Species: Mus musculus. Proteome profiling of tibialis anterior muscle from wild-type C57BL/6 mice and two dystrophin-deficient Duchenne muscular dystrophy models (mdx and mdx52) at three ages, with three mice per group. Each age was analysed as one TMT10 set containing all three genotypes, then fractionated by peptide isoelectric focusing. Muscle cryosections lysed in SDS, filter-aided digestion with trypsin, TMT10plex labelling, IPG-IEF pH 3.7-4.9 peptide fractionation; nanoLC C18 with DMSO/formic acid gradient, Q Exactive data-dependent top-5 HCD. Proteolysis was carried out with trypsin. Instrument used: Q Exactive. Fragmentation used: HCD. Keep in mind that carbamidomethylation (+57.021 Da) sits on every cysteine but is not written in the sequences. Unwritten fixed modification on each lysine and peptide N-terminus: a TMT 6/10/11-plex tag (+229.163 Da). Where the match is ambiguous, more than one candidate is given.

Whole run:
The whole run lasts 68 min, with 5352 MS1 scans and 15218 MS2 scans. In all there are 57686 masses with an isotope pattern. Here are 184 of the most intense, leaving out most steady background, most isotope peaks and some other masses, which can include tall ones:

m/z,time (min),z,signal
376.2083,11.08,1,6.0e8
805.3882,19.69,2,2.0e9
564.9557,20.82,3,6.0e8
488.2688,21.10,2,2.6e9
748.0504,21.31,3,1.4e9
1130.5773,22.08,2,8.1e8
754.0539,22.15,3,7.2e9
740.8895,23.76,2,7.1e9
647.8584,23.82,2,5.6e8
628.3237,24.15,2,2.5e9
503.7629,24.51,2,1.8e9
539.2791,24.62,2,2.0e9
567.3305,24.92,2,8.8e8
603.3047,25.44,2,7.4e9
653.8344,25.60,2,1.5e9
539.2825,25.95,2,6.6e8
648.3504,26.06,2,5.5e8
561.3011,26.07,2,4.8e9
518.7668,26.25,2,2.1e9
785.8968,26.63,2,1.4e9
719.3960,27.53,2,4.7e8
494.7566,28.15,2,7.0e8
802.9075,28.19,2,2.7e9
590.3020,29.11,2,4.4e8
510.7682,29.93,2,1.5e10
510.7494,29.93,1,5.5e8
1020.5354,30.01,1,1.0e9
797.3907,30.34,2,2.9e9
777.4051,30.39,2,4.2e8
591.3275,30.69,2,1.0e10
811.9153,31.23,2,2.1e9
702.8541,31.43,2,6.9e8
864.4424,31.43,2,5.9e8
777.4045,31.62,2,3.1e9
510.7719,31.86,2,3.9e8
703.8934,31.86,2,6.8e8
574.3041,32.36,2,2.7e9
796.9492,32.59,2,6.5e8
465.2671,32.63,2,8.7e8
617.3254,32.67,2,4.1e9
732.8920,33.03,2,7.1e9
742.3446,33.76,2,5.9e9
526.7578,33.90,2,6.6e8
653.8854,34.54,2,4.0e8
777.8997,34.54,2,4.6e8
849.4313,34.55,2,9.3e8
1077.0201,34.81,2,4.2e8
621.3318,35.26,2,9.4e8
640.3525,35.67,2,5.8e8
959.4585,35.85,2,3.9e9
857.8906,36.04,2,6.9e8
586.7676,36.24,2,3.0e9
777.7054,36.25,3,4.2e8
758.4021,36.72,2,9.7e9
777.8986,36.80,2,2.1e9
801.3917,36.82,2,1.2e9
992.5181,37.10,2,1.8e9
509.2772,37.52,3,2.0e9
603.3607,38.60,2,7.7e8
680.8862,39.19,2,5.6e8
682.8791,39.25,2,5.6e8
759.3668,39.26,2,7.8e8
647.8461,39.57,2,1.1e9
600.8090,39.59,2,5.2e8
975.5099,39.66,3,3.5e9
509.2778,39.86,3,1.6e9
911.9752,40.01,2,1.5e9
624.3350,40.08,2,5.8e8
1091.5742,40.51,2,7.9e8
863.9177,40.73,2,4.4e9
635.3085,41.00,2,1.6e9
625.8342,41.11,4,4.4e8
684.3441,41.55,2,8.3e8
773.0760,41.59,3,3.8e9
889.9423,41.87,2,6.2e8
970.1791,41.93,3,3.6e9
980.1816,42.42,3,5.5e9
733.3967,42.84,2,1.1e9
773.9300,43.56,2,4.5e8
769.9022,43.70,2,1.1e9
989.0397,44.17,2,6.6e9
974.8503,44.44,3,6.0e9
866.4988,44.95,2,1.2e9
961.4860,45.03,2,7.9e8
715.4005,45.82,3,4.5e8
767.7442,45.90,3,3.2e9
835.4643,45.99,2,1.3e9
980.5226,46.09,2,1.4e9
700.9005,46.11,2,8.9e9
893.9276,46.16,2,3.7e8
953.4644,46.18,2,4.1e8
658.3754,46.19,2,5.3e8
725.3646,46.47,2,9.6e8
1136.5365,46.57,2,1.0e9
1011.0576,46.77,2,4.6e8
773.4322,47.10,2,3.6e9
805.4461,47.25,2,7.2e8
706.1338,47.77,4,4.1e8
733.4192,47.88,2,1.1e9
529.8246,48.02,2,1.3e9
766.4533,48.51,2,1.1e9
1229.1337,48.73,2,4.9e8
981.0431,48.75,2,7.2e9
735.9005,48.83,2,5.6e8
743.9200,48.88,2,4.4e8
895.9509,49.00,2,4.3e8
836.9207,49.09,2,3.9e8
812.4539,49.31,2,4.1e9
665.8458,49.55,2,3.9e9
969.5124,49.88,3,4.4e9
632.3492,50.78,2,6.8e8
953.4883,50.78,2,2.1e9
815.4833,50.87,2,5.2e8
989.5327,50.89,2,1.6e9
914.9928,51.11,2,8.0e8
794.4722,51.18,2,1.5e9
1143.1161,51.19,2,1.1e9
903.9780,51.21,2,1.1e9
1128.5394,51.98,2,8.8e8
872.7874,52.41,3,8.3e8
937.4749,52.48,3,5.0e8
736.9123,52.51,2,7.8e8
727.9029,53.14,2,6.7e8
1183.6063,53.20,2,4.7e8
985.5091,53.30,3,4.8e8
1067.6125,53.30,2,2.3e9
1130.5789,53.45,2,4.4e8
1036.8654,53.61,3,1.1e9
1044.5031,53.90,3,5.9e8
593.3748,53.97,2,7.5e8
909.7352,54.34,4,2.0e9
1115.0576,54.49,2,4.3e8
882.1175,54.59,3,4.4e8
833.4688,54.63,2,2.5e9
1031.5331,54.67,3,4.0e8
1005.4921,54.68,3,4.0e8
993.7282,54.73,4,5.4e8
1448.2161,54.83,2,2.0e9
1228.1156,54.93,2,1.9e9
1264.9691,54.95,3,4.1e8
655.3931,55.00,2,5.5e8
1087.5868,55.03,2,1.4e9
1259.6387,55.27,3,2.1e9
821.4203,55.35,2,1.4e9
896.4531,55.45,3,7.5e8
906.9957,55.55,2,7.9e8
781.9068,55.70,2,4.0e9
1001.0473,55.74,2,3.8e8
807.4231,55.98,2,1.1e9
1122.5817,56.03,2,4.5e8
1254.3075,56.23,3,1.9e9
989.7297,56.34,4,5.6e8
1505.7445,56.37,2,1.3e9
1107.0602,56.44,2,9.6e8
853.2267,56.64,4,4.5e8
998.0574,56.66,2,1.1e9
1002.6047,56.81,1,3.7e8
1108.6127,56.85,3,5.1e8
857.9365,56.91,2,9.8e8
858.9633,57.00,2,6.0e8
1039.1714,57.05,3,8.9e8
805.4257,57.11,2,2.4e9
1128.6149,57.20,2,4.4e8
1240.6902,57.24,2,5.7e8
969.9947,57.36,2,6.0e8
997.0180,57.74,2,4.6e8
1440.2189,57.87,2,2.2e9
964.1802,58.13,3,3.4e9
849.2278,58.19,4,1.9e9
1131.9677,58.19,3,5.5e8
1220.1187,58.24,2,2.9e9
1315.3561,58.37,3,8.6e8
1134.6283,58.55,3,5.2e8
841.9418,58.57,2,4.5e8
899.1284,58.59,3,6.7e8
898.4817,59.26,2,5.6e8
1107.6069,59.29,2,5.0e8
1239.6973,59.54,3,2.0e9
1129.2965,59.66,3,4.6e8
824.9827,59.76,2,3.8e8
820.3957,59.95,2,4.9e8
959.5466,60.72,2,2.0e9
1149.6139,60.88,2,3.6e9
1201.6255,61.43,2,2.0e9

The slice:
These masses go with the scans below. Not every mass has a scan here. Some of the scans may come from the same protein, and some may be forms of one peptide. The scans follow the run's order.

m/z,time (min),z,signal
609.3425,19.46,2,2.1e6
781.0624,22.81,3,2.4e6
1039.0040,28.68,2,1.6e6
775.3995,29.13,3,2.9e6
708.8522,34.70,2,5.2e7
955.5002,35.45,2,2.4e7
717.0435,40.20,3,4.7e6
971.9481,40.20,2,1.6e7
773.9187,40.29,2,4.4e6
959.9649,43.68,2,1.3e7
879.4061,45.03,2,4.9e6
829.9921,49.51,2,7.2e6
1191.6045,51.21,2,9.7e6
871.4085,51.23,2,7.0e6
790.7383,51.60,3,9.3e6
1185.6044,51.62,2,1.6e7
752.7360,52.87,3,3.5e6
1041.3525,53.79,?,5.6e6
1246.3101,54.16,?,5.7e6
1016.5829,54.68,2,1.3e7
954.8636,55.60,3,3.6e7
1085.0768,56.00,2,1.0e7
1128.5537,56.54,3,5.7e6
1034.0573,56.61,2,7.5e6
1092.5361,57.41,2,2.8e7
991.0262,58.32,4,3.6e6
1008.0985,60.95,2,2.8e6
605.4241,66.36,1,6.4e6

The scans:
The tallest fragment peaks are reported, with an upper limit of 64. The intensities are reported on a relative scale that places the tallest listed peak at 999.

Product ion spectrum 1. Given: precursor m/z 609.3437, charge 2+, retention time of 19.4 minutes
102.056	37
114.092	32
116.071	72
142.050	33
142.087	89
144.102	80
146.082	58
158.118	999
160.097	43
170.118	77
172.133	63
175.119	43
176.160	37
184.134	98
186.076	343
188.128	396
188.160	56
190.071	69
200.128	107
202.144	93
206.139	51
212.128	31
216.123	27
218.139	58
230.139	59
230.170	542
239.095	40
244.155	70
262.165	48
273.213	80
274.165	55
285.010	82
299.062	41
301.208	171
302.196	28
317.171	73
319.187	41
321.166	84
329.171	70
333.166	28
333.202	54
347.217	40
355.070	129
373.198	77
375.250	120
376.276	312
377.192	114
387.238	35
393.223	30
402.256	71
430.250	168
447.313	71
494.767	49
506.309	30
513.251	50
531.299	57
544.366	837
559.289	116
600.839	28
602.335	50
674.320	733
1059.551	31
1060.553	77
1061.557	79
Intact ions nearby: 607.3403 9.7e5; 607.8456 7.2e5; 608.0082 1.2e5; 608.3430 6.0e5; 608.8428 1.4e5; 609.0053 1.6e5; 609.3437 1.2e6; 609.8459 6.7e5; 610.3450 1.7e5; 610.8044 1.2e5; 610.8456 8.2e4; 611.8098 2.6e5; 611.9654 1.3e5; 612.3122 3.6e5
What each peak is:
376.276: y1 +K
447.313: y2 +A
544.366: y3 +P
301.208: b1 +A
430.250: b2 +E
559.289: b3 +E
674.320: b4 +D
273.213: a1
402.256: a2
531.299: a3
102.056: immonium E
230.170: cleaved tag
First choice: AEEDPAK
How sure: 99%
Source protein: Phosphatidylinositol transfer protein alpha isoform (Pitpna, P53810)

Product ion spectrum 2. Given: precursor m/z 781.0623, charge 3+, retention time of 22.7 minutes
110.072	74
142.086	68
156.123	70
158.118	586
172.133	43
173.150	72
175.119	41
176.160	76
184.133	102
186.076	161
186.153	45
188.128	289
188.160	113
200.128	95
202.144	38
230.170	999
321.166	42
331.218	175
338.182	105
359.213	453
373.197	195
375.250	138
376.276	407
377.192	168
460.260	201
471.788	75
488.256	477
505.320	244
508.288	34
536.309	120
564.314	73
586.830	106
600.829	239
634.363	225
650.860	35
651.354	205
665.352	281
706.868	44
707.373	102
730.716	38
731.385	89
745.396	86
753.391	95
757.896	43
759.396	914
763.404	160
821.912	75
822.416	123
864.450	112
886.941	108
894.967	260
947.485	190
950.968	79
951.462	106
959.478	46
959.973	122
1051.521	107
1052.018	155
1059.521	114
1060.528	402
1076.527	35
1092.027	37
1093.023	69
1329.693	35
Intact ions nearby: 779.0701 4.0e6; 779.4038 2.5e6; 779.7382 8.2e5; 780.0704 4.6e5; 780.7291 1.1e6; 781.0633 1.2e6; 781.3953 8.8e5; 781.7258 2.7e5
What each peak is:
376.276: y1 +K
505.320: y2 +E
634.363: y3 +E
763.404: y4 +E
864.450: y5 +T
359.213: b1 +E
488.256: b2 +E
471.788: b4 2+ +PK
536.309: b5 2+ +E
600.829: b6 2+ +E
1329.693: b7 +E
665.352: b7 2+
745.396: y4-H2O
373.197: y4-H2O 2+
947.485: y6-CH4SO
1076.527: y7-CH4SO
331.218: a1
460.260: a2
759.396: parent-CH4SO 3+
230.170: cleaved tag
First choice: EEPKEEEM[+15.9949]TEEEK selected as M+1
How sure: 99%
Source protein: Transcription elongation regulator 1 (Tcerg1, Q8CGF7)

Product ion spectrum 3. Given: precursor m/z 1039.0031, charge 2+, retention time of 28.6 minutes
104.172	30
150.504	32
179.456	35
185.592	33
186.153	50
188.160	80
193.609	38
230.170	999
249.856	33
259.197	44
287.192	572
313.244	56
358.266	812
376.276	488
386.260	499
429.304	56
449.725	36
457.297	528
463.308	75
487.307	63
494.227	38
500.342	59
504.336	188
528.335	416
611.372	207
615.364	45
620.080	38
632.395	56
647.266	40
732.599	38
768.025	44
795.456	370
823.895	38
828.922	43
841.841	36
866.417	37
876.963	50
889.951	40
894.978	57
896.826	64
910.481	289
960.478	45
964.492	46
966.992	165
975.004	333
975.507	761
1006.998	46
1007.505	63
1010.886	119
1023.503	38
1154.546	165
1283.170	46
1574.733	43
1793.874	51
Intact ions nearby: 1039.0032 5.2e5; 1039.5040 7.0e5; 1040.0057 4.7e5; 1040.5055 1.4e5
What each peak is:
376.276: y1 +K
504.336: y2 +Q
632.395: y3 +Q
795.456: y4 +Y
910.481: y5 +D
1154.546: y7 +DE
287.192: b1 +G
386.260: b2 +V
457.297: b3 +A
528.335: b4 +A
487.307: y2-NH3
615.364: y3-NH3
611.372: b5-CH4SO
259.197: a1
358.266: a2
429.304: a3
500.342: a4
1006.998: parent-CH4SO 2+
230.170: cleaved tag
1007.505: parent-CH4SO 2+ isotope
First choice: GVAAM[+15.9949]TM[+15.9949]DEDYQQK
How sure: 99%
Source protein: Intermembrane lipid transfer protein VPS13A (Vps13a, Q5H8C4)

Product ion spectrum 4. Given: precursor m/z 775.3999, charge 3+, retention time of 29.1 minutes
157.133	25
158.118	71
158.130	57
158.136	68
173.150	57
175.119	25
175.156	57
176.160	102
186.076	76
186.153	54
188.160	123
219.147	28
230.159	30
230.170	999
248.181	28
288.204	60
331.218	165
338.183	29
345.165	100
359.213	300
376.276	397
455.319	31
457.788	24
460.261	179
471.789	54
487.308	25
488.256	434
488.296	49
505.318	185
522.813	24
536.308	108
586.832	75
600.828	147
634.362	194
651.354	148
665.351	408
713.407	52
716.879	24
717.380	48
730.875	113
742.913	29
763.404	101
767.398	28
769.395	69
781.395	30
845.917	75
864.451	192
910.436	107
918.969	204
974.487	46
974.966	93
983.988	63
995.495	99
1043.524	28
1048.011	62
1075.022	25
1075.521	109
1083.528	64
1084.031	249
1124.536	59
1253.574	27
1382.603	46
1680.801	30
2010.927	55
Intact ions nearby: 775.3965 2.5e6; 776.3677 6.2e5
What each peak is:
376.276: y1 +K
505.318: y2 +E
634.362: y3 +E
763.404: y4 +E
864.451: y5 +T
995.495: y6 +M
1124.536: y7 +E
1253.574: y8 +E
918.969: y11 2+ +PKE
359.213: b1 +E
488.256: b2 +E
471.789: b4 2+ +PK
536.308: b5 2+ +E
600.828: b6 2+ +E
665.351: b7 2+ +E
730.875: b8 2+ +M
781.395: b9 2+ +T
845.917: b10 2+ +E
910.436: b11 2+ +E
974.966: b12 2+ +E
487.308: y2-H2O
488.296: y2-NH3
974.487: y12-H2O 2+
331.218: a1
460.261: a2
769.395: parent-H2O 3+
455.319: int. PK
713.407: int. EPKE
230.170: cleaved tag
First choice: EEPKEEEMTEEEK
How sure: 99%
Source protein: Transcription elongation regulator 1 (Tcerg1, Q8CGF7)

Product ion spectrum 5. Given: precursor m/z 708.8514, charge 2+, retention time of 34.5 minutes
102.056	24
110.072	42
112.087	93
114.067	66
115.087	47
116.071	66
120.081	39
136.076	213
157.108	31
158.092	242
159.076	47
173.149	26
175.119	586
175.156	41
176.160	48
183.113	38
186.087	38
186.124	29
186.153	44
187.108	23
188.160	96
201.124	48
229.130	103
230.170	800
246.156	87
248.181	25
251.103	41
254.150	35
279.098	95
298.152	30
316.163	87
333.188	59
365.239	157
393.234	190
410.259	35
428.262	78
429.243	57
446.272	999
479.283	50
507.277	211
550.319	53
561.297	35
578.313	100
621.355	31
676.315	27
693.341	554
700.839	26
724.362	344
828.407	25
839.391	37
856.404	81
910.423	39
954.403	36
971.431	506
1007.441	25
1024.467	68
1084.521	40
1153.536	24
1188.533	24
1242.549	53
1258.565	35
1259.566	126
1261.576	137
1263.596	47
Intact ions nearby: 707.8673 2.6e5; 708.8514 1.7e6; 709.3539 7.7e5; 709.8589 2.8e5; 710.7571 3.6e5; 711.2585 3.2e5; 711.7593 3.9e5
What each peak is:
175.119: y1 +R
246.156: y2 +A
333.188: y3 +S
446.272: y4 +L
561.297: y5 +D
724.362: y6 +Y
839.391: y7 +D
910.423: y8 +A
1024.467: y9 +N
393.234: b1 +Y
507.277: b2 +N
578.313: b3 +A
693.341: b4 +D
856.404: b5 +Y
971.431: b6 +D
1084.521: b7 +L
157.108: y1-H2O
158.092: y1-NH3
229.130: y2-NH3
316.163: y3-NH3
428.262: y4-H2O
429.243: y4-NH3
1007.441: y9-NH3
676.315: b4-NH3
954.403: b6-NH3
1153.536: b8-H2O
365.239: a1
479.283: a2
550.319: a3
828.407: a5
159.076: int. SA
183.113: int. LS-H2O
186.087: int. NA
201.124: int. LS
251.103: int. DY-CO
279.098: int. DY
112.087: immonium R-NH3
136.076: immonium Y
230.170: cleaved tag
First choice: YNADYDLSAR
How sure: 99%
Source protein: Metaxin-1 (Mtx1, P47802)

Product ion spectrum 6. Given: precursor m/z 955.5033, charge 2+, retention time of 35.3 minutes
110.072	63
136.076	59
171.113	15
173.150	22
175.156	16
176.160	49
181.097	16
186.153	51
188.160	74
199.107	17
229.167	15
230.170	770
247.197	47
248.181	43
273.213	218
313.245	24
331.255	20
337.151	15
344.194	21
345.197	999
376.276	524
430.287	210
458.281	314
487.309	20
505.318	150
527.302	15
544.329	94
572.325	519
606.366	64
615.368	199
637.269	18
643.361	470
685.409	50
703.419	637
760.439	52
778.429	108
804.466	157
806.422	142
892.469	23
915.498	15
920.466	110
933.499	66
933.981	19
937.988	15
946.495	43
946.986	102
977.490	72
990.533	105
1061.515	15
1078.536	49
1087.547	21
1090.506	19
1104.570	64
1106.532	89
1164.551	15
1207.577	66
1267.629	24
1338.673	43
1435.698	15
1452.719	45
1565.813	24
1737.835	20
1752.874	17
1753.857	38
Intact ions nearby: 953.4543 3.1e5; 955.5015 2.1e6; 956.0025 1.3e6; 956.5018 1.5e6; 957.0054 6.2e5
What each peak is:
376.276: y1 +K
505.318: y2 +E
606.366: y3 +T
703.419: y4 +P
804.466: y5 +T
990.533: y7 +GE
1104.570: y8 +N
1267.629: y9 +Y
1338.673: y10 +A
1452.719: y11 +N
1565.813: y12 +I
345.197: b1 +D
458.281: b2 +I
572.325: b3 +N
643.361: b4 +A
806.422: b5 +Y
920.466: b6 +N
977.490: b7 +G
1106.532: b8 +E
1207.577: b9 +T
487.309: y2-H2O
685.409: y4-H2O
915.498: y6-H2O
1087.547: y8-NH3
1435.698: y11-NH3
430.287: a2
544.329: a3
615.368: a4
778.429: a5
892.469: a6
1078.536: a8
946.495: parent-H2O 2+
946.986: parent-NH3 2+
171.113: int. TP-CO
181.097: int. TP-H2O
199.107: int. TP
136.076: immonium Y
230.170: cleaved tag
First choice: DINAYNGETPTEK
How sure: 99%
Source protein: Peroxiredoxin-6 (Prdx6, O08709)

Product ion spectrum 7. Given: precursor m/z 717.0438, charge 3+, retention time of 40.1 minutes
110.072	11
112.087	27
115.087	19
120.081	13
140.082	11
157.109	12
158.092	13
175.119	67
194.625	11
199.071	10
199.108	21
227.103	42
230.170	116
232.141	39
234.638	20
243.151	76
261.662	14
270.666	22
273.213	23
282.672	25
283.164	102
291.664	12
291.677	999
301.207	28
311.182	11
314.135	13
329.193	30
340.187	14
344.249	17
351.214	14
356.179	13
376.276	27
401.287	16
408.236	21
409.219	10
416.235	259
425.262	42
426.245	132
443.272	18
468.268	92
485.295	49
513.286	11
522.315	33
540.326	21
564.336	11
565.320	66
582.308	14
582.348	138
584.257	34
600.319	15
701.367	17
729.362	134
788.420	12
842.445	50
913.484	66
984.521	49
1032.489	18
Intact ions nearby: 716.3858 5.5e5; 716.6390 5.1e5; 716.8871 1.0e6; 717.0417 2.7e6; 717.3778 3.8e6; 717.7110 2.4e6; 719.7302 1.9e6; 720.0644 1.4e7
What each peak is:
175.119: y1 +R
232.141: y2 +G
194.625: y3 2+ +R
485.295: y4 +P
243.151: y4 2+
582.348: y5 +P
291.677: y5 2+
301.207: b1 +A
416.235: b2 +D
513.286: b3 +P
600.319: b4 +S
729.362: b5 +E
842.445: b6 +L
913.484: b7 +A
984.521: b8 +A
157.109: y1-H2O
158.092: y1-NH3
468.268: y4-NH3
234.638: y4-NH3 2+
565.320: y5-NH3
283.164: y5-NH3 2+
340.187: y6-H2O 2+
582.308: b4-H2O
273.213: a1
701.367: a5
199.108: int. PE-CO
227.103: int. PE
311.182: int. PRG
314.135: int. PSE
351.214: int. PPR
408.236: int. PPRG
584.257: int. PELED
112.087: immonium R-NH3
230.170: cleaved tag
First choice: ADPSELAAPELEDPPRGR
How sure: 99%
Source protein: Calcium uptake protein 3, mitochondrial (Micu3, Q9CTY5)

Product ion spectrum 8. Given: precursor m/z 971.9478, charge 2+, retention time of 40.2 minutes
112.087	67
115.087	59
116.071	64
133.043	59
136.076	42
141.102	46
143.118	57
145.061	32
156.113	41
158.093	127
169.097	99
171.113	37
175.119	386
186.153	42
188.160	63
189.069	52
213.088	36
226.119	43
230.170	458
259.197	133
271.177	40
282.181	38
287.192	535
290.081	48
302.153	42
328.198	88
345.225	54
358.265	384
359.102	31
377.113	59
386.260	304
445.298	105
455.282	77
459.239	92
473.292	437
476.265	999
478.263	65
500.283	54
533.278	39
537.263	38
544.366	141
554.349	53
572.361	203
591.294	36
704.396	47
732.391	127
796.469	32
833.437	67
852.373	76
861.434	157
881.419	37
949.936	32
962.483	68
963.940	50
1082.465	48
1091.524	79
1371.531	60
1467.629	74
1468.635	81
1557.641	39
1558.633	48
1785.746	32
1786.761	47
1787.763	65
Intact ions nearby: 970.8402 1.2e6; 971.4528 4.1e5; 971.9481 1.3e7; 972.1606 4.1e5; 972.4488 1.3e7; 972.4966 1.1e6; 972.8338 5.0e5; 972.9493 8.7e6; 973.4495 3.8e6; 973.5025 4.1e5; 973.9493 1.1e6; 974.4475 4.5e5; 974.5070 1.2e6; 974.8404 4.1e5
What each peak is:
175.119: y1 +R
345.225: y3 +GL
476.265: y4 +M
591.294: y5 +D
852.373: y7 +CT
1082.465: y9 +TE
1371.531: y11 +CE
1557.641: y13 +SV
287.192: b1 +G
386.260: b2 +V
473.292: b3 +S
572.361: b4 +V
732.391: b5 +C
861.434: b6 +E
962.483: b7 +T
1091.524: b8 +E
1467.629: b11 +CTD
158.093: y1-NH3
271.177: y2-NH3
328.198: y3-NH3
459.239: y4-NH3
455.282: b3-H2O
554.349: b4-H2O
259.197: a1
358.265: a2
445.298: a3
544.366: a4
704.396: a5
833.437: a6
143.118: int. GL-CO
171.113: int. GL
189.069: int. MG
290.081: int. CE
302.153: int. MGL
359.102: int. CTD-H2O
377.113: int. CTD
112.087: immonium R-NH3
133.043: immonium C(cam)
230.170: cleaved tag
1468.635: b11 isotope
1558.633: y13 isotope
First choice: GVSVCETECTDMGLR
How sure: 99%
Source protein: Mitochondrial amidoxime reducing component 2 (Mtarc2, Q922Q1)

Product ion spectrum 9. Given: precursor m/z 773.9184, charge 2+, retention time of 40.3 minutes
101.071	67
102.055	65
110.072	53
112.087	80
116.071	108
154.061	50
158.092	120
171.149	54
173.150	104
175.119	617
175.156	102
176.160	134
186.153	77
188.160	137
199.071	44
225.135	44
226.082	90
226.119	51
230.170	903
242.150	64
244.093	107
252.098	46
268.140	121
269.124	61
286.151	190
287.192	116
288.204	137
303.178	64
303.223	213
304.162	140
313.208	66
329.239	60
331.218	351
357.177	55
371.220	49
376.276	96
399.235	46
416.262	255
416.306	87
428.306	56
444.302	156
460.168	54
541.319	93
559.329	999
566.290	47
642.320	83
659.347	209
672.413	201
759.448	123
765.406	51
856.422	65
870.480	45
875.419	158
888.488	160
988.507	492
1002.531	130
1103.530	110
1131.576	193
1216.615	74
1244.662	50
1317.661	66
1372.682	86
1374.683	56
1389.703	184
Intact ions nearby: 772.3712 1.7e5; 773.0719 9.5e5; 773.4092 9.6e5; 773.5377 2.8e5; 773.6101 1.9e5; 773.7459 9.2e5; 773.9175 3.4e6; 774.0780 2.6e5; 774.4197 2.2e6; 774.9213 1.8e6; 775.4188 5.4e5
What each peak is:
175.119: y1 +R
303.178: y2 +Q
416.262: y3 +I
659.347: y5 +NE
875.419: y7 +SE
988.507: y8 +I
1103.530: y9 +D
1216.615: y10 +L
331.218: b1 +T
444.302: b2 +L
559.329: b3 +D
672.413: b4 +I
759.448: b5 +S
888.488: b6 +E
1002.531: b7 +N
1131.576: b8 +E
1244.662: b9 +I
158.092: y1-NH3
286.151: y2-NH3
399.235: y3-NH3
642.320: y5-NH3
541.319: b3-H2O
870.480: b6-H2O
303.223: a1
416.306: a2
765.406: parent-NH3 2+
226.082: int. EN-H2O
242.150: int. IQ
244.093: int. EN
357.177: int. NEI
460.168: int. SENE
101.071: immonium Q
102.055: immonium E
112.087: immonium R-NH3
230.170: cleaved tag
First choice: TLDISENEIQR
How sure: 99%
Source protein: E3 ubiquitin-protein ligase LRSAM1 (Lrsam1, Q80ZI6)

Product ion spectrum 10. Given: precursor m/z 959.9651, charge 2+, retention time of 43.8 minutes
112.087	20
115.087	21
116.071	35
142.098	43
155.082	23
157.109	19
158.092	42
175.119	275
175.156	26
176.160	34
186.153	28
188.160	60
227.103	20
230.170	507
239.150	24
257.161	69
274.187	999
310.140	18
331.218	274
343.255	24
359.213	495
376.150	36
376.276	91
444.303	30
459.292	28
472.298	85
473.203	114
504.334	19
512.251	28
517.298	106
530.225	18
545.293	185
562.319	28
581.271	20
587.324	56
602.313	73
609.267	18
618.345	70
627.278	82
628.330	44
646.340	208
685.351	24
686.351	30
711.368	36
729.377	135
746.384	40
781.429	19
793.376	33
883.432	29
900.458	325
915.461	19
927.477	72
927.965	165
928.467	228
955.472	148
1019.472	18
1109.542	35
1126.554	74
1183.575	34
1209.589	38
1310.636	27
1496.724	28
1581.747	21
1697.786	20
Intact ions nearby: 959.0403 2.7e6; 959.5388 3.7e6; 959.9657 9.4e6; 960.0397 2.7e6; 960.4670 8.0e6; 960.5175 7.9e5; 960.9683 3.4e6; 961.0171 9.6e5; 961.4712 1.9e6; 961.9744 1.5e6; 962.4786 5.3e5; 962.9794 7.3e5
What each peak is:
175.119: y1 +R
274.187: y2 +V
746.384: y6
900.458: y8 +PG
1126.554: y10 +PE
359.213: b1 +E
545.293: b2 +W
646.340: b3 +T
793.376: b4 +M[+15.9949]
1019.472: b6 +PE
157.109: y1-H2O
158.092: y1-NH3
257.161: y2-NH3
883.432: y8-NH3
1209.589: y11-CH4SO
1310.636: y12-CH4SO
1496.724: y13-CH4SO
628.330: b3-H2O
729.377: b4-CH4SO
955.472: b6-CH4SO
1109.542: b8-CH4SO
1581.747: b12-CH4SO
331.218: a1
517.298: a2
618.345: a3
927.965: parent-CH4SO 2+
155.082: int. PG
227.103: int. PE
376.150: int. PYD
473.203: int. PPYD
512.251: int. PGPPY
627.278: int. PGPPYD
112.087: immonium R-NH3
230.170: cleaved tag
928.467: parent-CH4SO 2+ isotope
First choice: EWTM[+15.9949]PEPGPPYDVR
How sure: 99%
Source protein: Myomesin-3 (Myom3, A2ABU4)

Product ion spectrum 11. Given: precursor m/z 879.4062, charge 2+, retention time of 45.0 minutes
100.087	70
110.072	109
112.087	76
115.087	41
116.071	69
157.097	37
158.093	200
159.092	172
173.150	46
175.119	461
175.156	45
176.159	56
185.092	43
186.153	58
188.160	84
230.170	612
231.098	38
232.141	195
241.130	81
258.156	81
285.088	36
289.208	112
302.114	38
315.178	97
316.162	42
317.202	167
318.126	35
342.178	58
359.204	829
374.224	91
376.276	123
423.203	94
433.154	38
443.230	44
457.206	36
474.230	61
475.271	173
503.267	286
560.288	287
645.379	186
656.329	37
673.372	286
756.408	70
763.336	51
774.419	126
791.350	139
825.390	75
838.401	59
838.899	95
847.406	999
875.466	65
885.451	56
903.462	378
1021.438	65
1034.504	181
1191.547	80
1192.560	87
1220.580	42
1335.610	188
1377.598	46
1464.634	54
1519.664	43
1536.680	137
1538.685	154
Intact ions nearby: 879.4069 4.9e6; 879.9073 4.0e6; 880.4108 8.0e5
What each peak is:
175.119: y1 +R
423.203: y3 +TM[+15.9949]
317.202: b1 +S
374.224: b2 +G
503.267: b3 +E
560.288: b4 +G
673.372: b5 +I
774.419: b6 +T
903.462: b7 +E
1034.504: b8 +M
1220.580: b9 +W
1335.610: b10 +D
158.093: y1-NH3
258.156: y2-CH4SO
359.204: y3-CH4SO
474.230: y4-CH4SO
791.350: y6-CH4SO
1021.438: y8-CH4SO
1191.547: y10-CH4SO
756.408: b6-H2O
885.451: b7-H2O
289.208: a1
475.271: a3
645.379: a5
875.466: a7
847.406: parent-CH4SO 2+
433.154: int. MWD
112.087: immonium R-NH3
159.092: immonium W
230.170: cleaved tag
1192.560: y10-CH4SO isotope
First choice: SGEGITEMWDTM[+15.9949]R
How sure: 99%
Source protein: Methylmalonic aciduria type A homolog, mitochondrial (Mmaa, Q8C7H1)

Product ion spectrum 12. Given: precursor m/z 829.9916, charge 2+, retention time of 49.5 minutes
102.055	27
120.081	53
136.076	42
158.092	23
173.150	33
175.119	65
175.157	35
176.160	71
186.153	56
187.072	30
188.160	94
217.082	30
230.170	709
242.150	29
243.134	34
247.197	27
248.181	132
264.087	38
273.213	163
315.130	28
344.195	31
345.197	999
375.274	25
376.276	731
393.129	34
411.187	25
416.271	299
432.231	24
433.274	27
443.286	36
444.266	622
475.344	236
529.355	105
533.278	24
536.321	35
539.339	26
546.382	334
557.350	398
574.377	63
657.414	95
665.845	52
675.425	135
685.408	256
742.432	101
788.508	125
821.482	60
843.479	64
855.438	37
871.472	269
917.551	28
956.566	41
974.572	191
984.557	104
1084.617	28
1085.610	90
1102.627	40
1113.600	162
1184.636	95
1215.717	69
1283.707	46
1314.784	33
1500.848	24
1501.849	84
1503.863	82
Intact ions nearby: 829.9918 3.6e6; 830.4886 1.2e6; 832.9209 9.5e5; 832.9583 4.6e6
What each peak is:
376.276: y1 +K
475.344: y2 +V
546.382: y3 +A
675.425: y4 +E
788.508: y5 +L
917.551: y6 +E
974.572: y7 +G
1102.627: y8 +Q
1215.717: y9 +L
1314.784: y10 +V
345.197: b1 +D
444.266: b2 +V
557.350: b3 +L
685.408: b4 +Q
742.432: b5 +G
871.472: b6 +E
984.557: b7 +L
1113.600: b8 +E
1184.636: b9 +A
1283.707: b10 +V
657.414: y4-H2O
956.566: y7-H2O
1084.617: y8-H2O
1085.610: y8-NH3
539.339: b3-H2O
416.271: a2
529.355: a3
843.479: a6
821.482: parent-NH3 2+
187.072: int. GE
242.150: int. LQ
243.134: int. EL
315.130: int. QGE
102.055: immonium E
230.170: cleaved tag
First choice: DVLQGELEAVK
How sure: 99%
Source protein: C-Jun-amino-terminal kinase-interacting protein 4 (Spag9, Q58A65)

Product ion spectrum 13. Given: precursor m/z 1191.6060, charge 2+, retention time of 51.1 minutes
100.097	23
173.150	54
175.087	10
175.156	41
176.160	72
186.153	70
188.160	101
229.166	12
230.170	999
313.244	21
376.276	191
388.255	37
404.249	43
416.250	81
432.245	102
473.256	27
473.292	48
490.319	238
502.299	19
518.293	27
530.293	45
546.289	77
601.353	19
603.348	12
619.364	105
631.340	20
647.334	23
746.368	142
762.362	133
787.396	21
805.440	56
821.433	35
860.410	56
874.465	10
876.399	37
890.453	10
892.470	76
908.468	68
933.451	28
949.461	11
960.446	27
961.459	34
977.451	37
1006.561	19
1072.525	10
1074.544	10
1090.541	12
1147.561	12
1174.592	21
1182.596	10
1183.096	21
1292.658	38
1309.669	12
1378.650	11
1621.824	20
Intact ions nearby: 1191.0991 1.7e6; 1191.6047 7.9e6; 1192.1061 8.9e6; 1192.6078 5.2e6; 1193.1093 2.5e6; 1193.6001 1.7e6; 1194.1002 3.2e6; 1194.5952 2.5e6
What each peak is:
376.276: y1 +K
490.319: y2 +N
619.364: y3 +E
805.440: y4 +W
892.470: y5 +S
1292.658: y9
432.245: b1 +W[+15.9949]
546.289: b2 +N
647.334: b3 +T
762.362: b4 +D
876.399: b5 +N
977.451: b6 +T
1090.541: b7 +L
1147.561: b8 +G
473.292: y2-NH3
601.353: y3-H2O
874.465: y5-H2O
1072.525: b7-H2O
404.249: a1
518.293: a2
949.461: a6
1182.596: parent-H2O 2+
1183.096: parent-NH3 2+
230.170: cleaved tag
First choice: W[+15.9949]NTDNTLGTEISWENK
How sure: 55%
Source protein: Non-selective voltage-gated ion channel VDAC3 (Vdac3, Q60931), if the peptide is right

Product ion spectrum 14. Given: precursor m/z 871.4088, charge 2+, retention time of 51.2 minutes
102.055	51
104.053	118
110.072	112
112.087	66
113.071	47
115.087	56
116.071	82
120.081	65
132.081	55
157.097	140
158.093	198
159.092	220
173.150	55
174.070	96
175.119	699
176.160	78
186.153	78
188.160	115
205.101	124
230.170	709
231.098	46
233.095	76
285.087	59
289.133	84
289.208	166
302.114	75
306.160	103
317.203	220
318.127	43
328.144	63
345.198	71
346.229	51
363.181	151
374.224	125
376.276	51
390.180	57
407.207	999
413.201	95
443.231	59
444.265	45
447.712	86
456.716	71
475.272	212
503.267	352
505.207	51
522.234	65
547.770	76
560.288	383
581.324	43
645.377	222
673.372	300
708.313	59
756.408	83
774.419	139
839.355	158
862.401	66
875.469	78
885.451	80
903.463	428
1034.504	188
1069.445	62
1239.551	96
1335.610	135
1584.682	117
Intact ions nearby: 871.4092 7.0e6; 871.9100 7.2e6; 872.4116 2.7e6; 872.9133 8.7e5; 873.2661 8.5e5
Compared with scan 11, the neutral mass is about 15.99 Da lighter. The peaks in common include that scan's b3, b4, b5, b6, b7, b8, b10 and y1. Shifted by that mass: that scan's y3 to 407.207.
What each peak is:
175.119: y1 +R
306.160: y2 +M
407.207: y3 +T
522.234: y4 +D
708.313: y5 +W
839.355: y6 +M
1069.445: y8 +TE
1239.551: y10 +GI
317.203: b1 +S
374.224: b2 +G
503.267: b3 +E
560.288: b4 +G
673.372: b5 +I
774.419: b6 +T
903.463: b7 +E
1034.504: b8 +M
1335.610: b10 +WD
158.093: y1-NH3
289.133: y2-NH3
390.180: y3-NH3
505.207: y4-NH3
756.408: b6-H2O
885.451: b7-H2O
289.208: a1
346.229: a2
475.272: a3
645.377: a5
875.469: a7
862.401: parent-H2O 2+
205.101: int. TM-CO
231.098: int. TE
233.095: int. TM
302.114: int. WD
318.127: int. MW
102.055: immonium E
104.053: immonium M
112.087: immonium R-NH3
159.092: immonium W
230.170: cleaved tag
First choice: SGEGITEMWDTMR
How sure: 99%
Source protein: Methylmalonic aciduria type A homolog, mitochondrial (Mmaa, Q8C7H1)

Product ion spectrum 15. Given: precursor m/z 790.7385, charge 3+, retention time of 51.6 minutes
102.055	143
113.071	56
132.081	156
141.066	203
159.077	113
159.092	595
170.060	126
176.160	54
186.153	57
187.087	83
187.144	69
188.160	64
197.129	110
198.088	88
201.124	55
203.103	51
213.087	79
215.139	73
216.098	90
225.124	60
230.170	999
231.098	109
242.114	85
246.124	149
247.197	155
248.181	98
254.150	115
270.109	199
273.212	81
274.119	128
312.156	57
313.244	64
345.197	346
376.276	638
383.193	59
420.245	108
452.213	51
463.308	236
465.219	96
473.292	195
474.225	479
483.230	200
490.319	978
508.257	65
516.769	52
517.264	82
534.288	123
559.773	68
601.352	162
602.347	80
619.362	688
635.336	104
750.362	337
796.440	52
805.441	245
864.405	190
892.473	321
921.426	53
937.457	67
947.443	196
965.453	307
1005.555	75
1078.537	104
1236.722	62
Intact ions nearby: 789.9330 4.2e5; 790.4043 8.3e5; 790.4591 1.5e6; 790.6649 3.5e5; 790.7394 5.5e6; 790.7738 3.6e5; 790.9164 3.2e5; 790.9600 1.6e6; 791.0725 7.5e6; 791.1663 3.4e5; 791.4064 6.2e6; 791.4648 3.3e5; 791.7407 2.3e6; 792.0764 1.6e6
What each peak is:
376.276: y1 +K
490.319: y2 +N
619.362: y3 +E
805.441: y4 +W
892.473: y5 +S
1005.555: y6 +I
420.245: b1 +W[+3.9949]
534.288: b2 +N
635.336: b3 +T
750.362: b4 +D
864.405: b5 +N
965.453: b6 +T
1078.537: b7 +L
473.292: y2-NH3
601.352: y3-H2O
517.264: b2-NH3
947.443: b6-H2O
937.457: a6
141.066: int. GT-H2O
159.077: int. GT
187.144: int. TL-CO
197.129: int. TL-H2O
198.088: int. NT-H2O
201.124: int. IS
203.103: int. TE-CO
213.087: int. TE-H2O
215.139: int. TL
216.098: int. NT
231.098: int. TE
246.124: int. SW-CO
274.119: int. SW
102.055: immonium E
159.092: immonium W
230.170: cleaved tag
First choice: W[+3.9949]NTDNTLGTEISWENK
How sure: 90%
Source protein: Non-selective voltage-gated ion channel VDAC3 (Vdac3, Q60931)

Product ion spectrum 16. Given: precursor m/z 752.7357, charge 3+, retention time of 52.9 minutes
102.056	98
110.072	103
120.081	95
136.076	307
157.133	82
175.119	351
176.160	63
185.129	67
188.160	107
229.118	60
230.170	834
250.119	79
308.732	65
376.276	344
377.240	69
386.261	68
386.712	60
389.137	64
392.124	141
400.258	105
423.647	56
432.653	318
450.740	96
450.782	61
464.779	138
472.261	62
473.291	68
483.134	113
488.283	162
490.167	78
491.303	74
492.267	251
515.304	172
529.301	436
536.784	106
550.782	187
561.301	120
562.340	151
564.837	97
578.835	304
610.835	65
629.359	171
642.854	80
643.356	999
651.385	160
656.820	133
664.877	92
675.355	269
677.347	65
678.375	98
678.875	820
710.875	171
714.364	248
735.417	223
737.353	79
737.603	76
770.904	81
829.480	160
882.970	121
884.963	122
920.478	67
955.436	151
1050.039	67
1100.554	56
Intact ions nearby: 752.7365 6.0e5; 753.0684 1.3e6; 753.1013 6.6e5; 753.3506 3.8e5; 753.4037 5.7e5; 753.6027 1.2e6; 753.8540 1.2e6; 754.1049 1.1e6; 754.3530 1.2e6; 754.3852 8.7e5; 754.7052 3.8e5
What each peak is:
175.119: y1 +R
488.283: y4 +ALE
829.480: y7 +LVE
651.385: y9 2+ +KD
882.970: y14 2+
377.240: b1 +F
492.267: b2 +D
677.347: b5 +GAG
955.436: b7 +YD
714.364: b9 2+ +KD
770.904: b10 2+ +L
884.963: b12 2+ +VE
920.478: b13 2+ +A
102.056: immonium E
120.081: immonium F
136.076: immonium Y
230.170: cleaved tag
First choice: FDGAGYDKDLVEALER
How sure: 99%
Source protein: Katanin p60 ATPase-containing subunit A-like 1 (Katnal1, Q8K0T4)

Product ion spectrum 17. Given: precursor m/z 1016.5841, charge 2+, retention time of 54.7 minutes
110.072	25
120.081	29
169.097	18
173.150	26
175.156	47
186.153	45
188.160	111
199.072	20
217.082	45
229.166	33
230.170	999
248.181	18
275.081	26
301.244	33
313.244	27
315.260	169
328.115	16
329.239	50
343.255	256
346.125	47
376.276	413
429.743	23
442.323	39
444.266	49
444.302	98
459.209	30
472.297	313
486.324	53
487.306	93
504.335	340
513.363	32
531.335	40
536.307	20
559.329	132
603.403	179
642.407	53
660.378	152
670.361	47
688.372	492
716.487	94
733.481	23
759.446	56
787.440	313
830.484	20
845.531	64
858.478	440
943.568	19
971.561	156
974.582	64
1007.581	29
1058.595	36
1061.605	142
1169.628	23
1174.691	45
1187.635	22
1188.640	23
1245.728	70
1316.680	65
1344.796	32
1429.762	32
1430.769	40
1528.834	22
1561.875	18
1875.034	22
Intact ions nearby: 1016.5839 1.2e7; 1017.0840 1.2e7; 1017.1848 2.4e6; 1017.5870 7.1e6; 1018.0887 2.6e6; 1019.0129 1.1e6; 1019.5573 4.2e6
What each peak is:
376.276: y1 +K
504.335: y2 +Q
603.403: y3 +V
716.487: y4 +L
845.531: y5 +E
974.582: y6 +E
1061.605: y7 +S
1174.691: y8 +I
1245.728: y9 +A
1344.796: y10 +V
343.255: b1 +L
472.297: b2 +E
559.329: b3 +S
688.372: b4 +E
787.440: b5 +V
858.478: b6 +A
971.561: b7 +I
1058.595: b8 +S
1187.635: b9 +E
1316.680: b10 +E
1429.762: b11 +L
1528.834: b12 +V
486.324: y2-H2O
487.306: y2-NH3
670.361: b4-H2O
1169.628: b9-H2O
315.260: a1
444.302: a2
531.335: a3
660.378: a4
759.446: a5
830.484: a6
943.568: a7
1007.581: parent-H2O 2+
199.072: int. ES-H2O
217.082: int. ES
328.115: int. ESE-H2O
346.125: int. ESE
459.209: int. ISEE
230.170: cleaved tag
1188.640: b9 isotope
1430.769: b11 isotope
First choice: LESEVAISEELVQK
How sure: 99%
Source protein: Reticulon-4 (Rtn4, Q99P72)

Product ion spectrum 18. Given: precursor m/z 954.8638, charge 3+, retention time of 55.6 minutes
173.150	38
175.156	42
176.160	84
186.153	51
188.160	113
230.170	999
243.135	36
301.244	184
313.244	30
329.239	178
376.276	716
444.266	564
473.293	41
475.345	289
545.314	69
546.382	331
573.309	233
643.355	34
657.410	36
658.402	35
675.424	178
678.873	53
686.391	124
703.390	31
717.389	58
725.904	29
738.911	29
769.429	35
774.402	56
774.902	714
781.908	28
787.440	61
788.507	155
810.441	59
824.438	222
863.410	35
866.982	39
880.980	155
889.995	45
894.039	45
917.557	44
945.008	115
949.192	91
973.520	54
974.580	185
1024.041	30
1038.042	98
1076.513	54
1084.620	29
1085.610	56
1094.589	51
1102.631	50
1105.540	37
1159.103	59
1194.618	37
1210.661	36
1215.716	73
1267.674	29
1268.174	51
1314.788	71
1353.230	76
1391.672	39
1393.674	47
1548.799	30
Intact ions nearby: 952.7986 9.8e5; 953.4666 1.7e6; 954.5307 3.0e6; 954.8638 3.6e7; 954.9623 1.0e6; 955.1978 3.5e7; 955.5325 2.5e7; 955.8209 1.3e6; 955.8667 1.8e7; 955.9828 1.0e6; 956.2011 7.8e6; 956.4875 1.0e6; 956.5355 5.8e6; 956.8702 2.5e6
Relative to scan 12, this peptide measures about 1203.60 Da heavier. The peaks in common include scan 12's y3, y4, y5, y6, y7, y8, y9 and y10. Moved by the same mass: that scan's b1 to 1548.799 (b9 here).
What each peak is:
376.276: y1 +K
475.345: y2 +V
546.382: y3 +A
675.424: y4 +E
788.507: y5 +L
917.557: y6 +E
974.580: y7 +G
1102.631: y8 +Q
1215.716: y9 +L
1314.788: y10 +V
894.039: y12 2+ +KD
1267.674: y18 2+
329.239: b1 +V
444.266: b2 +D
573.309: b3 +E
686.391: b4 +L
787.440: b5 +T
1076.513: b7 +CE
717.389: b8 2+ +K
1548.799: b9 +D
774.902: b9 2+
824.438: b10 2+ +V
880.980: b11 2+ +L
945.008: b12 2+ +Q
973.520: b13 2+ +G
1038.042: b14 2+ +E
1094.589: b15 2+ +L
1159.103: b16 2+ +E
1194.618: b17 2+ +A
657.410: y4-H2O
658.402: y4-NH3
1084.620: y8-H2O
1085.610: y8-NH3
769.429: b5-H2O
301.244: a1
545.314: a3
949.192: parent-NH3 3+
243.135: int. EL
473.293: int. KD
230.170: cleaved tag
1268.174: y18 2+ isotope
First choice: VDELTCEKDVLQGELEAVK
How sure: 99%
Source protein: C-Jun-amino-terminal kinase-interacting protein 4 (Spag9, Q58A65)

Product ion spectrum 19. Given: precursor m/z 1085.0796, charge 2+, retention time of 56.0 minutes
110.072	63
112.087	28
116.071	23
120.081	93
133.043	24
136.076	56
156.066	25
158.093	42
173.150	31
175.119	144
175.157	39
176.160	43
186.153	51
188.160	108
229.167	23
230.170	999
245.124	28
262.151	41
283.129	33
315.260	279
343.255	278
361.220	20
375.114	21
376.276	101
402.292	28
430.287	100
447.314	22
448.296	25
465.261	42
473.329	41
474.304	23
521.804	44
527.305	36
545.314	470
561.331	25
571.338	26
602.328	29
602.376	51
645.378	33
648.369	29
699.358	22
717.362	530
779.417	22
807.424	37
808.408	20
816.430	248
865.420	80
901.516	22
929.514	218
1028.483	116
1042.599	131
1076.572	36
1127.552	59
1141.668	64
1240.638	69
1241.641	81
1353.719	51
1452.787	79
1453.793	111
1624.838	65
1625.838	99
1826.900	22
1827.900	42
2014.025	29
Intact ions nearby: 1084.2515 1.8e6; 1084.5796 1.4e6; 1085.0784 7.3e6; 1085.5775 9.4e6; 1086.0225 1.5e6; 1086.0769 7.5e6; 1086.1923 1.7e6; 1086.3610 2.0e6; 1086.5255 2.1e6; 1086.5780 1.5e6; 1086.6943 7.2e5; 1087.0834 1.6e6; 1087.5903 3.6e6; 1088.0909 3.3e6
What each peak is:
175.119: y1 +R
262.151: y2 +S
361.220: y3 +V
474.304: y4 +L
561.331: y5 +S
648.369: y6 +S
865.420: y8 +GC
1028.483: y9 +Y
1127.552: y10 +V
1240.638: y11 +L
1353.719: y12 +I
1452.787: y13 +V
1624.838: y15 +GD
1826.900: y17 +SD
343.255: b1 +I
430.287: b2 +S
545.314: b3 +D
717.362: b5 +GD
816.430: b6 +V
929.514: b7 +I
1042.599: b8 +L
1141.668: b9 +V
158.093: y1-NH3
245.124: y2-NH3
527.305: b3-H2O
699.358: b5-H2O
315.260: a1
402.292: a2
901.516: a7
1076.572: parent-NH3 2+
375.114: int. SDGD
112.087: immonium R-NH3
133.043: immonium C(cam)
136.076: immonium Y
230.170: cleaved tag
1241.641: y11 isotope
1453.793: y13 isotope
1625.838: y15 isotope
1827.900: y17 isotope
First choice: ISDGDVILVYGCSSLVSR
How sure: 99%
Source protein: Translation initiation factor eIF2B subunit delta (Eif2b4, Q61749)

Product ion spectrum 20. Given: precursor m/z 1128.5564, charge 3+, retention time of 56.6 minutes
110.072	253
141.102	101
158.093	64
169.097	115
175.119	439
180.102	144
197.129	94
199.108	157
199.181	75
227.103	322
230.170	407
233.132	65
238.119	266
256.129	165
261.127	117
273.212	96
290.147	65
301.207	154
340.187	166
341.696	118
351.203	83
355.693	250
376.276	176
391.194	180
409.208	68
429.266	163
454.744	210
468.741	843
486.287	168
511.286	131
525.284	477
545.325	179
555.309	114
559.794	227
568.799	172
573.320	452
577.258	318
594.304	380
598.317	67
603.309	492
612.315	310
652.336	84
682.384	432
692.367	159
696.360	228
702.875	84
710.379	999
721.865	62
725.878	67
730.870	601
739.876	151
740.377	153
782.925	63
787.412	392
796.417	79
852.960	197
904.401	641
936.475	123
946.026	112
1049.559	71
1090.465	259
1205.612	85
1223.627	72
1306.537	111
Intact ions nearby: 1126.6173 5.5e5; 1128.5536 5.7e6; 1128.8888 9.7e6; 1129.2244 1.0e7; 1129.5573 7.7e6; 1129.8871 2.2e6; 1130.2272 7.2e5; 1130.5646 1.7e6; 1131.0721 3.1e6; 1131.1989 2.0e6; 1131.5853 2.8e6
What each peak is:
175.119: y1 +R
290.147: y2 +D
391.194: y3 +T
577.258: y5 +GE
904.401: y8 +PTE
1090.465: y10 +GE
1306.537: y12 +TD
301.207: b1 +A
429.266: b2 +Q
486.287: b3 +G
573.320: b4 +S
710.379: b5 +H
355.693: b5 2+
936.475: b7 +PE
468.741: b7 2+
1049.559: b8 +L
525.284: b8 2+
568.799: b9 2+ +S
1223.627: b10 +S
612.315: b10 2+
696.360: b12 2+ +PA
739.876: b13 2+ +S
796.417: b14 2+ +I
852.960: b15 2+ +L
158.093: y1-NH3
555.309: b4-H2O
692.367: b5-H2O
559.794: b9-H2O 2+
1205.612: b10-H2O
603.309: b10-H2O 2+
730.870: b13-H2O 2+
787.412: b14-H2O 2+
273.212: a1
545.325: a4
682.384: a5
141.102: int. PA-CO
169.097: int. PA
199.108: int. PT
227.103: int. PE
233.132: int. IM[+15.9949]-CO
238.119: int. SPA-H2O
256.129: int. SPA
261.127: int. IM[+15.9949]
340.187: int. PEL
110.072: immonium H
230.170: cleaved tag
740.377: b13 2+ isotope
First choice: AQGSHPELSSPASILIM[+15.9949]LTDGEPTEGETDR
How sure: 99%
Source protein: Inter-alpha-trypsin inhibitor heavy chain H1 (Itih1, Q61702)

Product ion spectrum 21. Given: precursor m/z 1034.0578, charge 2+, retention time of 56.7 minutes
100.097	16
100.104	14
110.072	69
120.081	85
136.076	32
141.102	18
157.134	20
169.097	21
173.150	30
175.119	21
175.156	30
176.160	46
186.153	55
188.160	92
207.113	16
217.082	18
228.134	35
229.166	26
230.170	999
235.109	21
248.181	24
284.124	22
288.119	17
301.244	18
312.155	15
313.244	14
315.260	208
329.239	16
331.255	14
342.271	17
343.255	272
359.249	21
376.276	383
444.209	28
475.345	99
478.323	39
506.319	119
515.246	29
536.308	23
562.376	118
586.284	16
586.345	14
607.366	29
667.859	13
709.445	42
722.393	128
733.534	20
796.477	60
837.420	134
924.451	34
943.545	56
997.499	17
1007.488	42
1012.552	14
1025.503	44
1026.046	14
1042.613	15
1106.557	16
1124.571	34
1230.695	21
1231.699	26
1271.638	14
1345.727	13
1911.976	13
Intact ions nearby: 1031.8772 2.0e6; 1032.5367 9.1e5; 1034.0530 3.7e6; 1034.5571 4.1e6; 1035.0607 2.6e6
What each peak is:
376.276: y1 +K
475.345: y2 +V
562.376: y3 +S
709.445: y4 +F
796.477: y5 +S
943.545: y6 +F
1042.613: y7 +V
1230.695: y9 +ST
1345.727: y10 +D
343.255: b1 +I
506.319: b2 +Y
607.366: b3 +T
722.393: b4 +D
837.420: b5 +D
924.451: b6 +S
1025.503: b7 +T
1124.571: b8 +V
1271.638: b9 +F
359.249: y1-NH3
1007.488: b7-H2O
1106.557: b8-H2O
315.260: a1
478.323: a2
997.499: a7
207.113: int. FS-CO
217.082: int. TD
235.109: int. FS
120.081: immonium F
136.076: immonium Y
230.170: cleaved tag
1231.699: y9 isotope
First choice: IYTDDSTVFSFSVK
How sure: 99%
Source protein: Intermembrane lipid transfer protein VPS13A (Vps13a, Q5H8C4)

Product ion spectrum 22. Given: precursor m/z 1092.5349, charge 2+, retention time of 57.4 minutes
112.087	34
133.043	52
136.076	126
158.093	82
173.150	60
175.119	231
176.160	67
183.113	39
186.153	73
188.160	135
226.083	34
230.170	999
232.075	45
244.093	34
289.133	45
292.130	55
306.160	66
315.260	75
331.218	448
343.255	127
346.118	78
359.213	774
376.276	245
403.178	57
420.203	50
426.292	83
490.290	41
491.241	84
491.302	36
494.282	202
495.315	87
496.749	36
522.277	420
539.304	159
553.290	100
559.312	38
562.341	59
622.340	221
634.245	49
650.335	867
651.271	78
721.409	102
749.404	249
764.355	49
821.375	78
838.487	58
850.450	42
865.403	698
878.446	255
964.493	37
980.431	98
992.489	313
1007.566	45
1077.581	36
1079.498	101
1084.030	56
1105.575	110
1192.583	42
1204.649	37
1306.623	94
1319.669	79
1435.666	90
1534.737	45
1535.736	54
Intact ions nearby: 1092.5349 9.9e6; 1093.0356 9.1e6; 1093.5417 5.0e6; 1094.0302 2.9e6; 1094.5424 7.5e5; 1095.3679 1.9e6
What each peak is:
175.119: y1 +R
306.160: y2 +M
420.203: y3 +N
491.241: y4 +A
651.271: y5 +C
764.355: y6 +L
865.403: y7 +T
980.431: y8 +D
1079.498: y9 +V
1192.583: y10 +I
1306.623: y11 +N
1435.666: y12 +E
1534.737: y13 +V
359.213: b1 +E
522.277: b2 +Y
650.335: b3 +Q
749.404: b4 +V
878.446: b5 +E
992.489: b6 +N
1105.575: b7 +I
1204.649: b8 +V
1319.669: b9 +D
158.093: y1-NH3
289.133: y2-NH3
403.178: y3-NH3
634.245: y5-NH3
331.218: a1
494.282: a2
622.340: a3
721.409: a4
850.450: a5
964.493: a6
1077.581: a7
1084.030: parent-NH3 2+
226.083: int. EN-H2O
232.075: int. CA
244.093: int. EN
292.130: int. YQ
346.118: int. CAN
112.087: immonium R-NH3
133.043: immonium C(cam)
136.076: immonium Y
230.170: cleaved tag
1535.736: y13 isotope
First choice: EYQVENIVDTLCANMR
How sure: 99%
Source protein: Cullin-associated NEDD8-dissociated protein 2 (Cand2, Q6ZQ73)

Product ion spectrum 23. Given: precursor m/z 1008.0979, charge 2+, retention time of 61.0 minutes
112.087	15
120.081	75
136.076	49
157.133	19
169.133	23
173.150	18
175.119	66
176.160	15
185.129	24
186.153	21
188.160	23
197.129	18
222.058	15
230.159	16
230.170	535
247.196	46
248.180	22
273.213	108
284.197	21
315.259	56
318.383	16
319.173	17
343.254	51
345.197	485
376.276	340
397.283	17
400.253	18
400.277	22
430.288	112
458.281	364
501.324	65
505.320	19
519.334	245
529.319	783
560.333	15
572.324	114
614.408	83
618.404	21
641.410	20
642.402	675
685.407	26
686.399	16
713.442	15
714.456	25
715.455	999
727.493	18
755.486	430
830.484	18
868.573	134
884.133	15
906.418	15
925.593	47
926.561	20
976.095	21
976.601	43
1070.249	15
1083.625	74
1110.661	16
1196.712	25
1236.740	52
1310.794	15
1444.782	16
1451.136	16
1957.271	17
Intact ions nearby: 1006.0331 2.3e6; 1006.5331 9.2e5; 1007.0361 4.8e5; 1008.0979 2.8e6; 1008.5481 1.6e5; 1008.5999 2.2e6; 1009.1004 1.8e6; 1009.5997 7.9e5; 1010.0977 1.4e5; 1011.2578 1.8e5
What each peak is:
376.276: y1 +K
519.334: y2 +E[+14.0157]
618.404: y3 +V
715.455: y4 +P
830.484: y5 +D
345.197: b1 +D
458.281: b2 +L
529.319: b3 +A
642.402: b4 +I
755.486: b5 +L
868.573: b6 +L
925.593: b7 +G
1083.625: y8-CH4SO
1196.712: y9-CH4SO
1236.740: b10-CH4SO
430.288: a2
501.324: a3
614.408: a4
727.493: a5
976.095: parent-CH4SO 2+
157.133: int. LA-CO
169.133: int. PV-CO
185.129: int. LA
197.129: int. PV
284.197: int. LLG
397.283: int. ILLG
230.170: cleaved tag
976.601: parent-CH4SO 2+ isotope
First choice: DLAILLGM[+15.9949]LDPVE[+14.0157]K
How sure: 90%
Source protein: Peroxiredoxin-6 (Prdx6, O08709)

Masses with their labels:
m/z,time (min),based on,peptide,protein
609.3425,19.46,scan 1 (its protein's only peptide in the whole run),AEEDPAK,Pitpna (rests on one peptide)
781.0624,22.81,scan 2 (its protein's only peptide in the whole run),EEPKEEEM[+15.9949]TEEEK selected as M+1,Tcerg1 (rests on one peptide)
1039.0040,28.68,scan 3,GVAAM[+15.9949]TM[+15.9949]DEDYQQK,Vps13a
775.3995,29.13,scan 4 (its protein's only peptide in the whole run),EEPKEEEMTEEEK,Tcerg1 (rests on one peptide)
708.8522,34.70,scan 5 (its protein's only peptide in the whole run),YNADYDLSAR,Mtx1 (rests on one peptide)
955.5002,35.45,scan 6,DINAYNGETPTEK,Prdx6
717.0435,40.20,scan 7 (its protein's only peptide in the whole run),ADPSELAAPELEDPPRGR,Micu3 (rests on one peptide)
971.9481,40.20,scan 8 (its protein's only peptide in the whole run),GVSVCETECTDMGLR,Mtarc2 (rests on one peptide)
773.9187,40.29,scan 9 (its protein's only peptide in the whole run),TLDISENEIQR,Lrsam1 (rests on one peptide)
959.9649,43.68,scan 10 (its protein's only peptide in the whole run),EWTM[+15.9949]PEPGPPYDVR,Myom3 (rests on one peptide)
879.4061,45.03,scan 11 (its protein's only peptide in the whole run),SGEGITEMWDTM[+15.9949]R,Mmaa (rests on one peptide)
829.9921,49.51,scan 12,DVLQGELEAVK,Spag9
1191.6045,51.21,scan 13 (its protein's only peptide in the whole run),W[+15.9949]NTDNTLGTEISWENK (uncertain),"Vdac3, if the peptide is right (rests on one peptide)"
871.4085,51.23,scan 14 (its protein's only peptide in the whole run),SGEGITEMWDTMR,Mmaa (rests on one peptide)
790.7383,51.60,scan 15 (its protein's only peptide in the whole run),W[+3.9949]NTDNTLGTEISWENK,Vdac3 (rests on one peptide)
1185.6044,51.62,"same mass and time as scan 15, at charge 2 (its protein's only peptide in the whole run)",W[+3.9949]NTDNTLGTEISWENK,Vdac3 (rests on one peptide)
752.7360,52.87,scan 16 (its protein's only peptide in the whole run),FDGAGYDKDLVEALER,Katnal1 (rests on one peptide)
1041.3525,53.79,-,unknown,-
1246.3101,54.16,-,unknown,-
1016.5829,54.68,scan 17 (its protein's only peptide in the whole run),LESEVAISEELVQK,Rtn4 (rests on one peptide)
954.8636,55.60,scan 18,VDELTCEKDVLQGELEAVK,Spag9
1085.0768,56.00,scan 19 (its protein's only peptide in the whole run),ISDGDVILVYGCSSLVSR,Eif2b4 (rests on one peptide)
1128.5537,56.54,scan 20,AQGSHPELSSPASILIM[+15.9949]LTDGEPTEGETDR,Itih1
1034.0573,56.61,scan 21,IYTDDSTVFSFSVK,Vps13a
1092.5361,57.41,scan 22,EYQVENIVDTLCANMR,Cand2
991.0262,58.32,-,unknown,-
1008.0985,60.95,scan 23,DLAILLGM[+15.9949]LDPVE[+14.0157]K,Prdx6
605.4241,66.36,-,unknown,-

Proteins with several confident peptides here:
- Scans 3 and 21: 2 peptides of Intermembrane lipid transfer protein VPS13A (Vps13a, Q5H8C4). These scans cover residues 1435-1448 and 2923-2936 of its 3166 residues.
- Scans 6 and 23: 2 peptides of Peroxiredoxin-6 (Prdx6, O08709). These scans cover residues 85-97 and 109-122 of its 224 residues.
- Scans 12 and 18: 2 peptides of C-Jun-amino-terminal kinase-interacting protein 4 (Spag9, Q58A65). These scans cover residues 438-456 of its 1321 residues.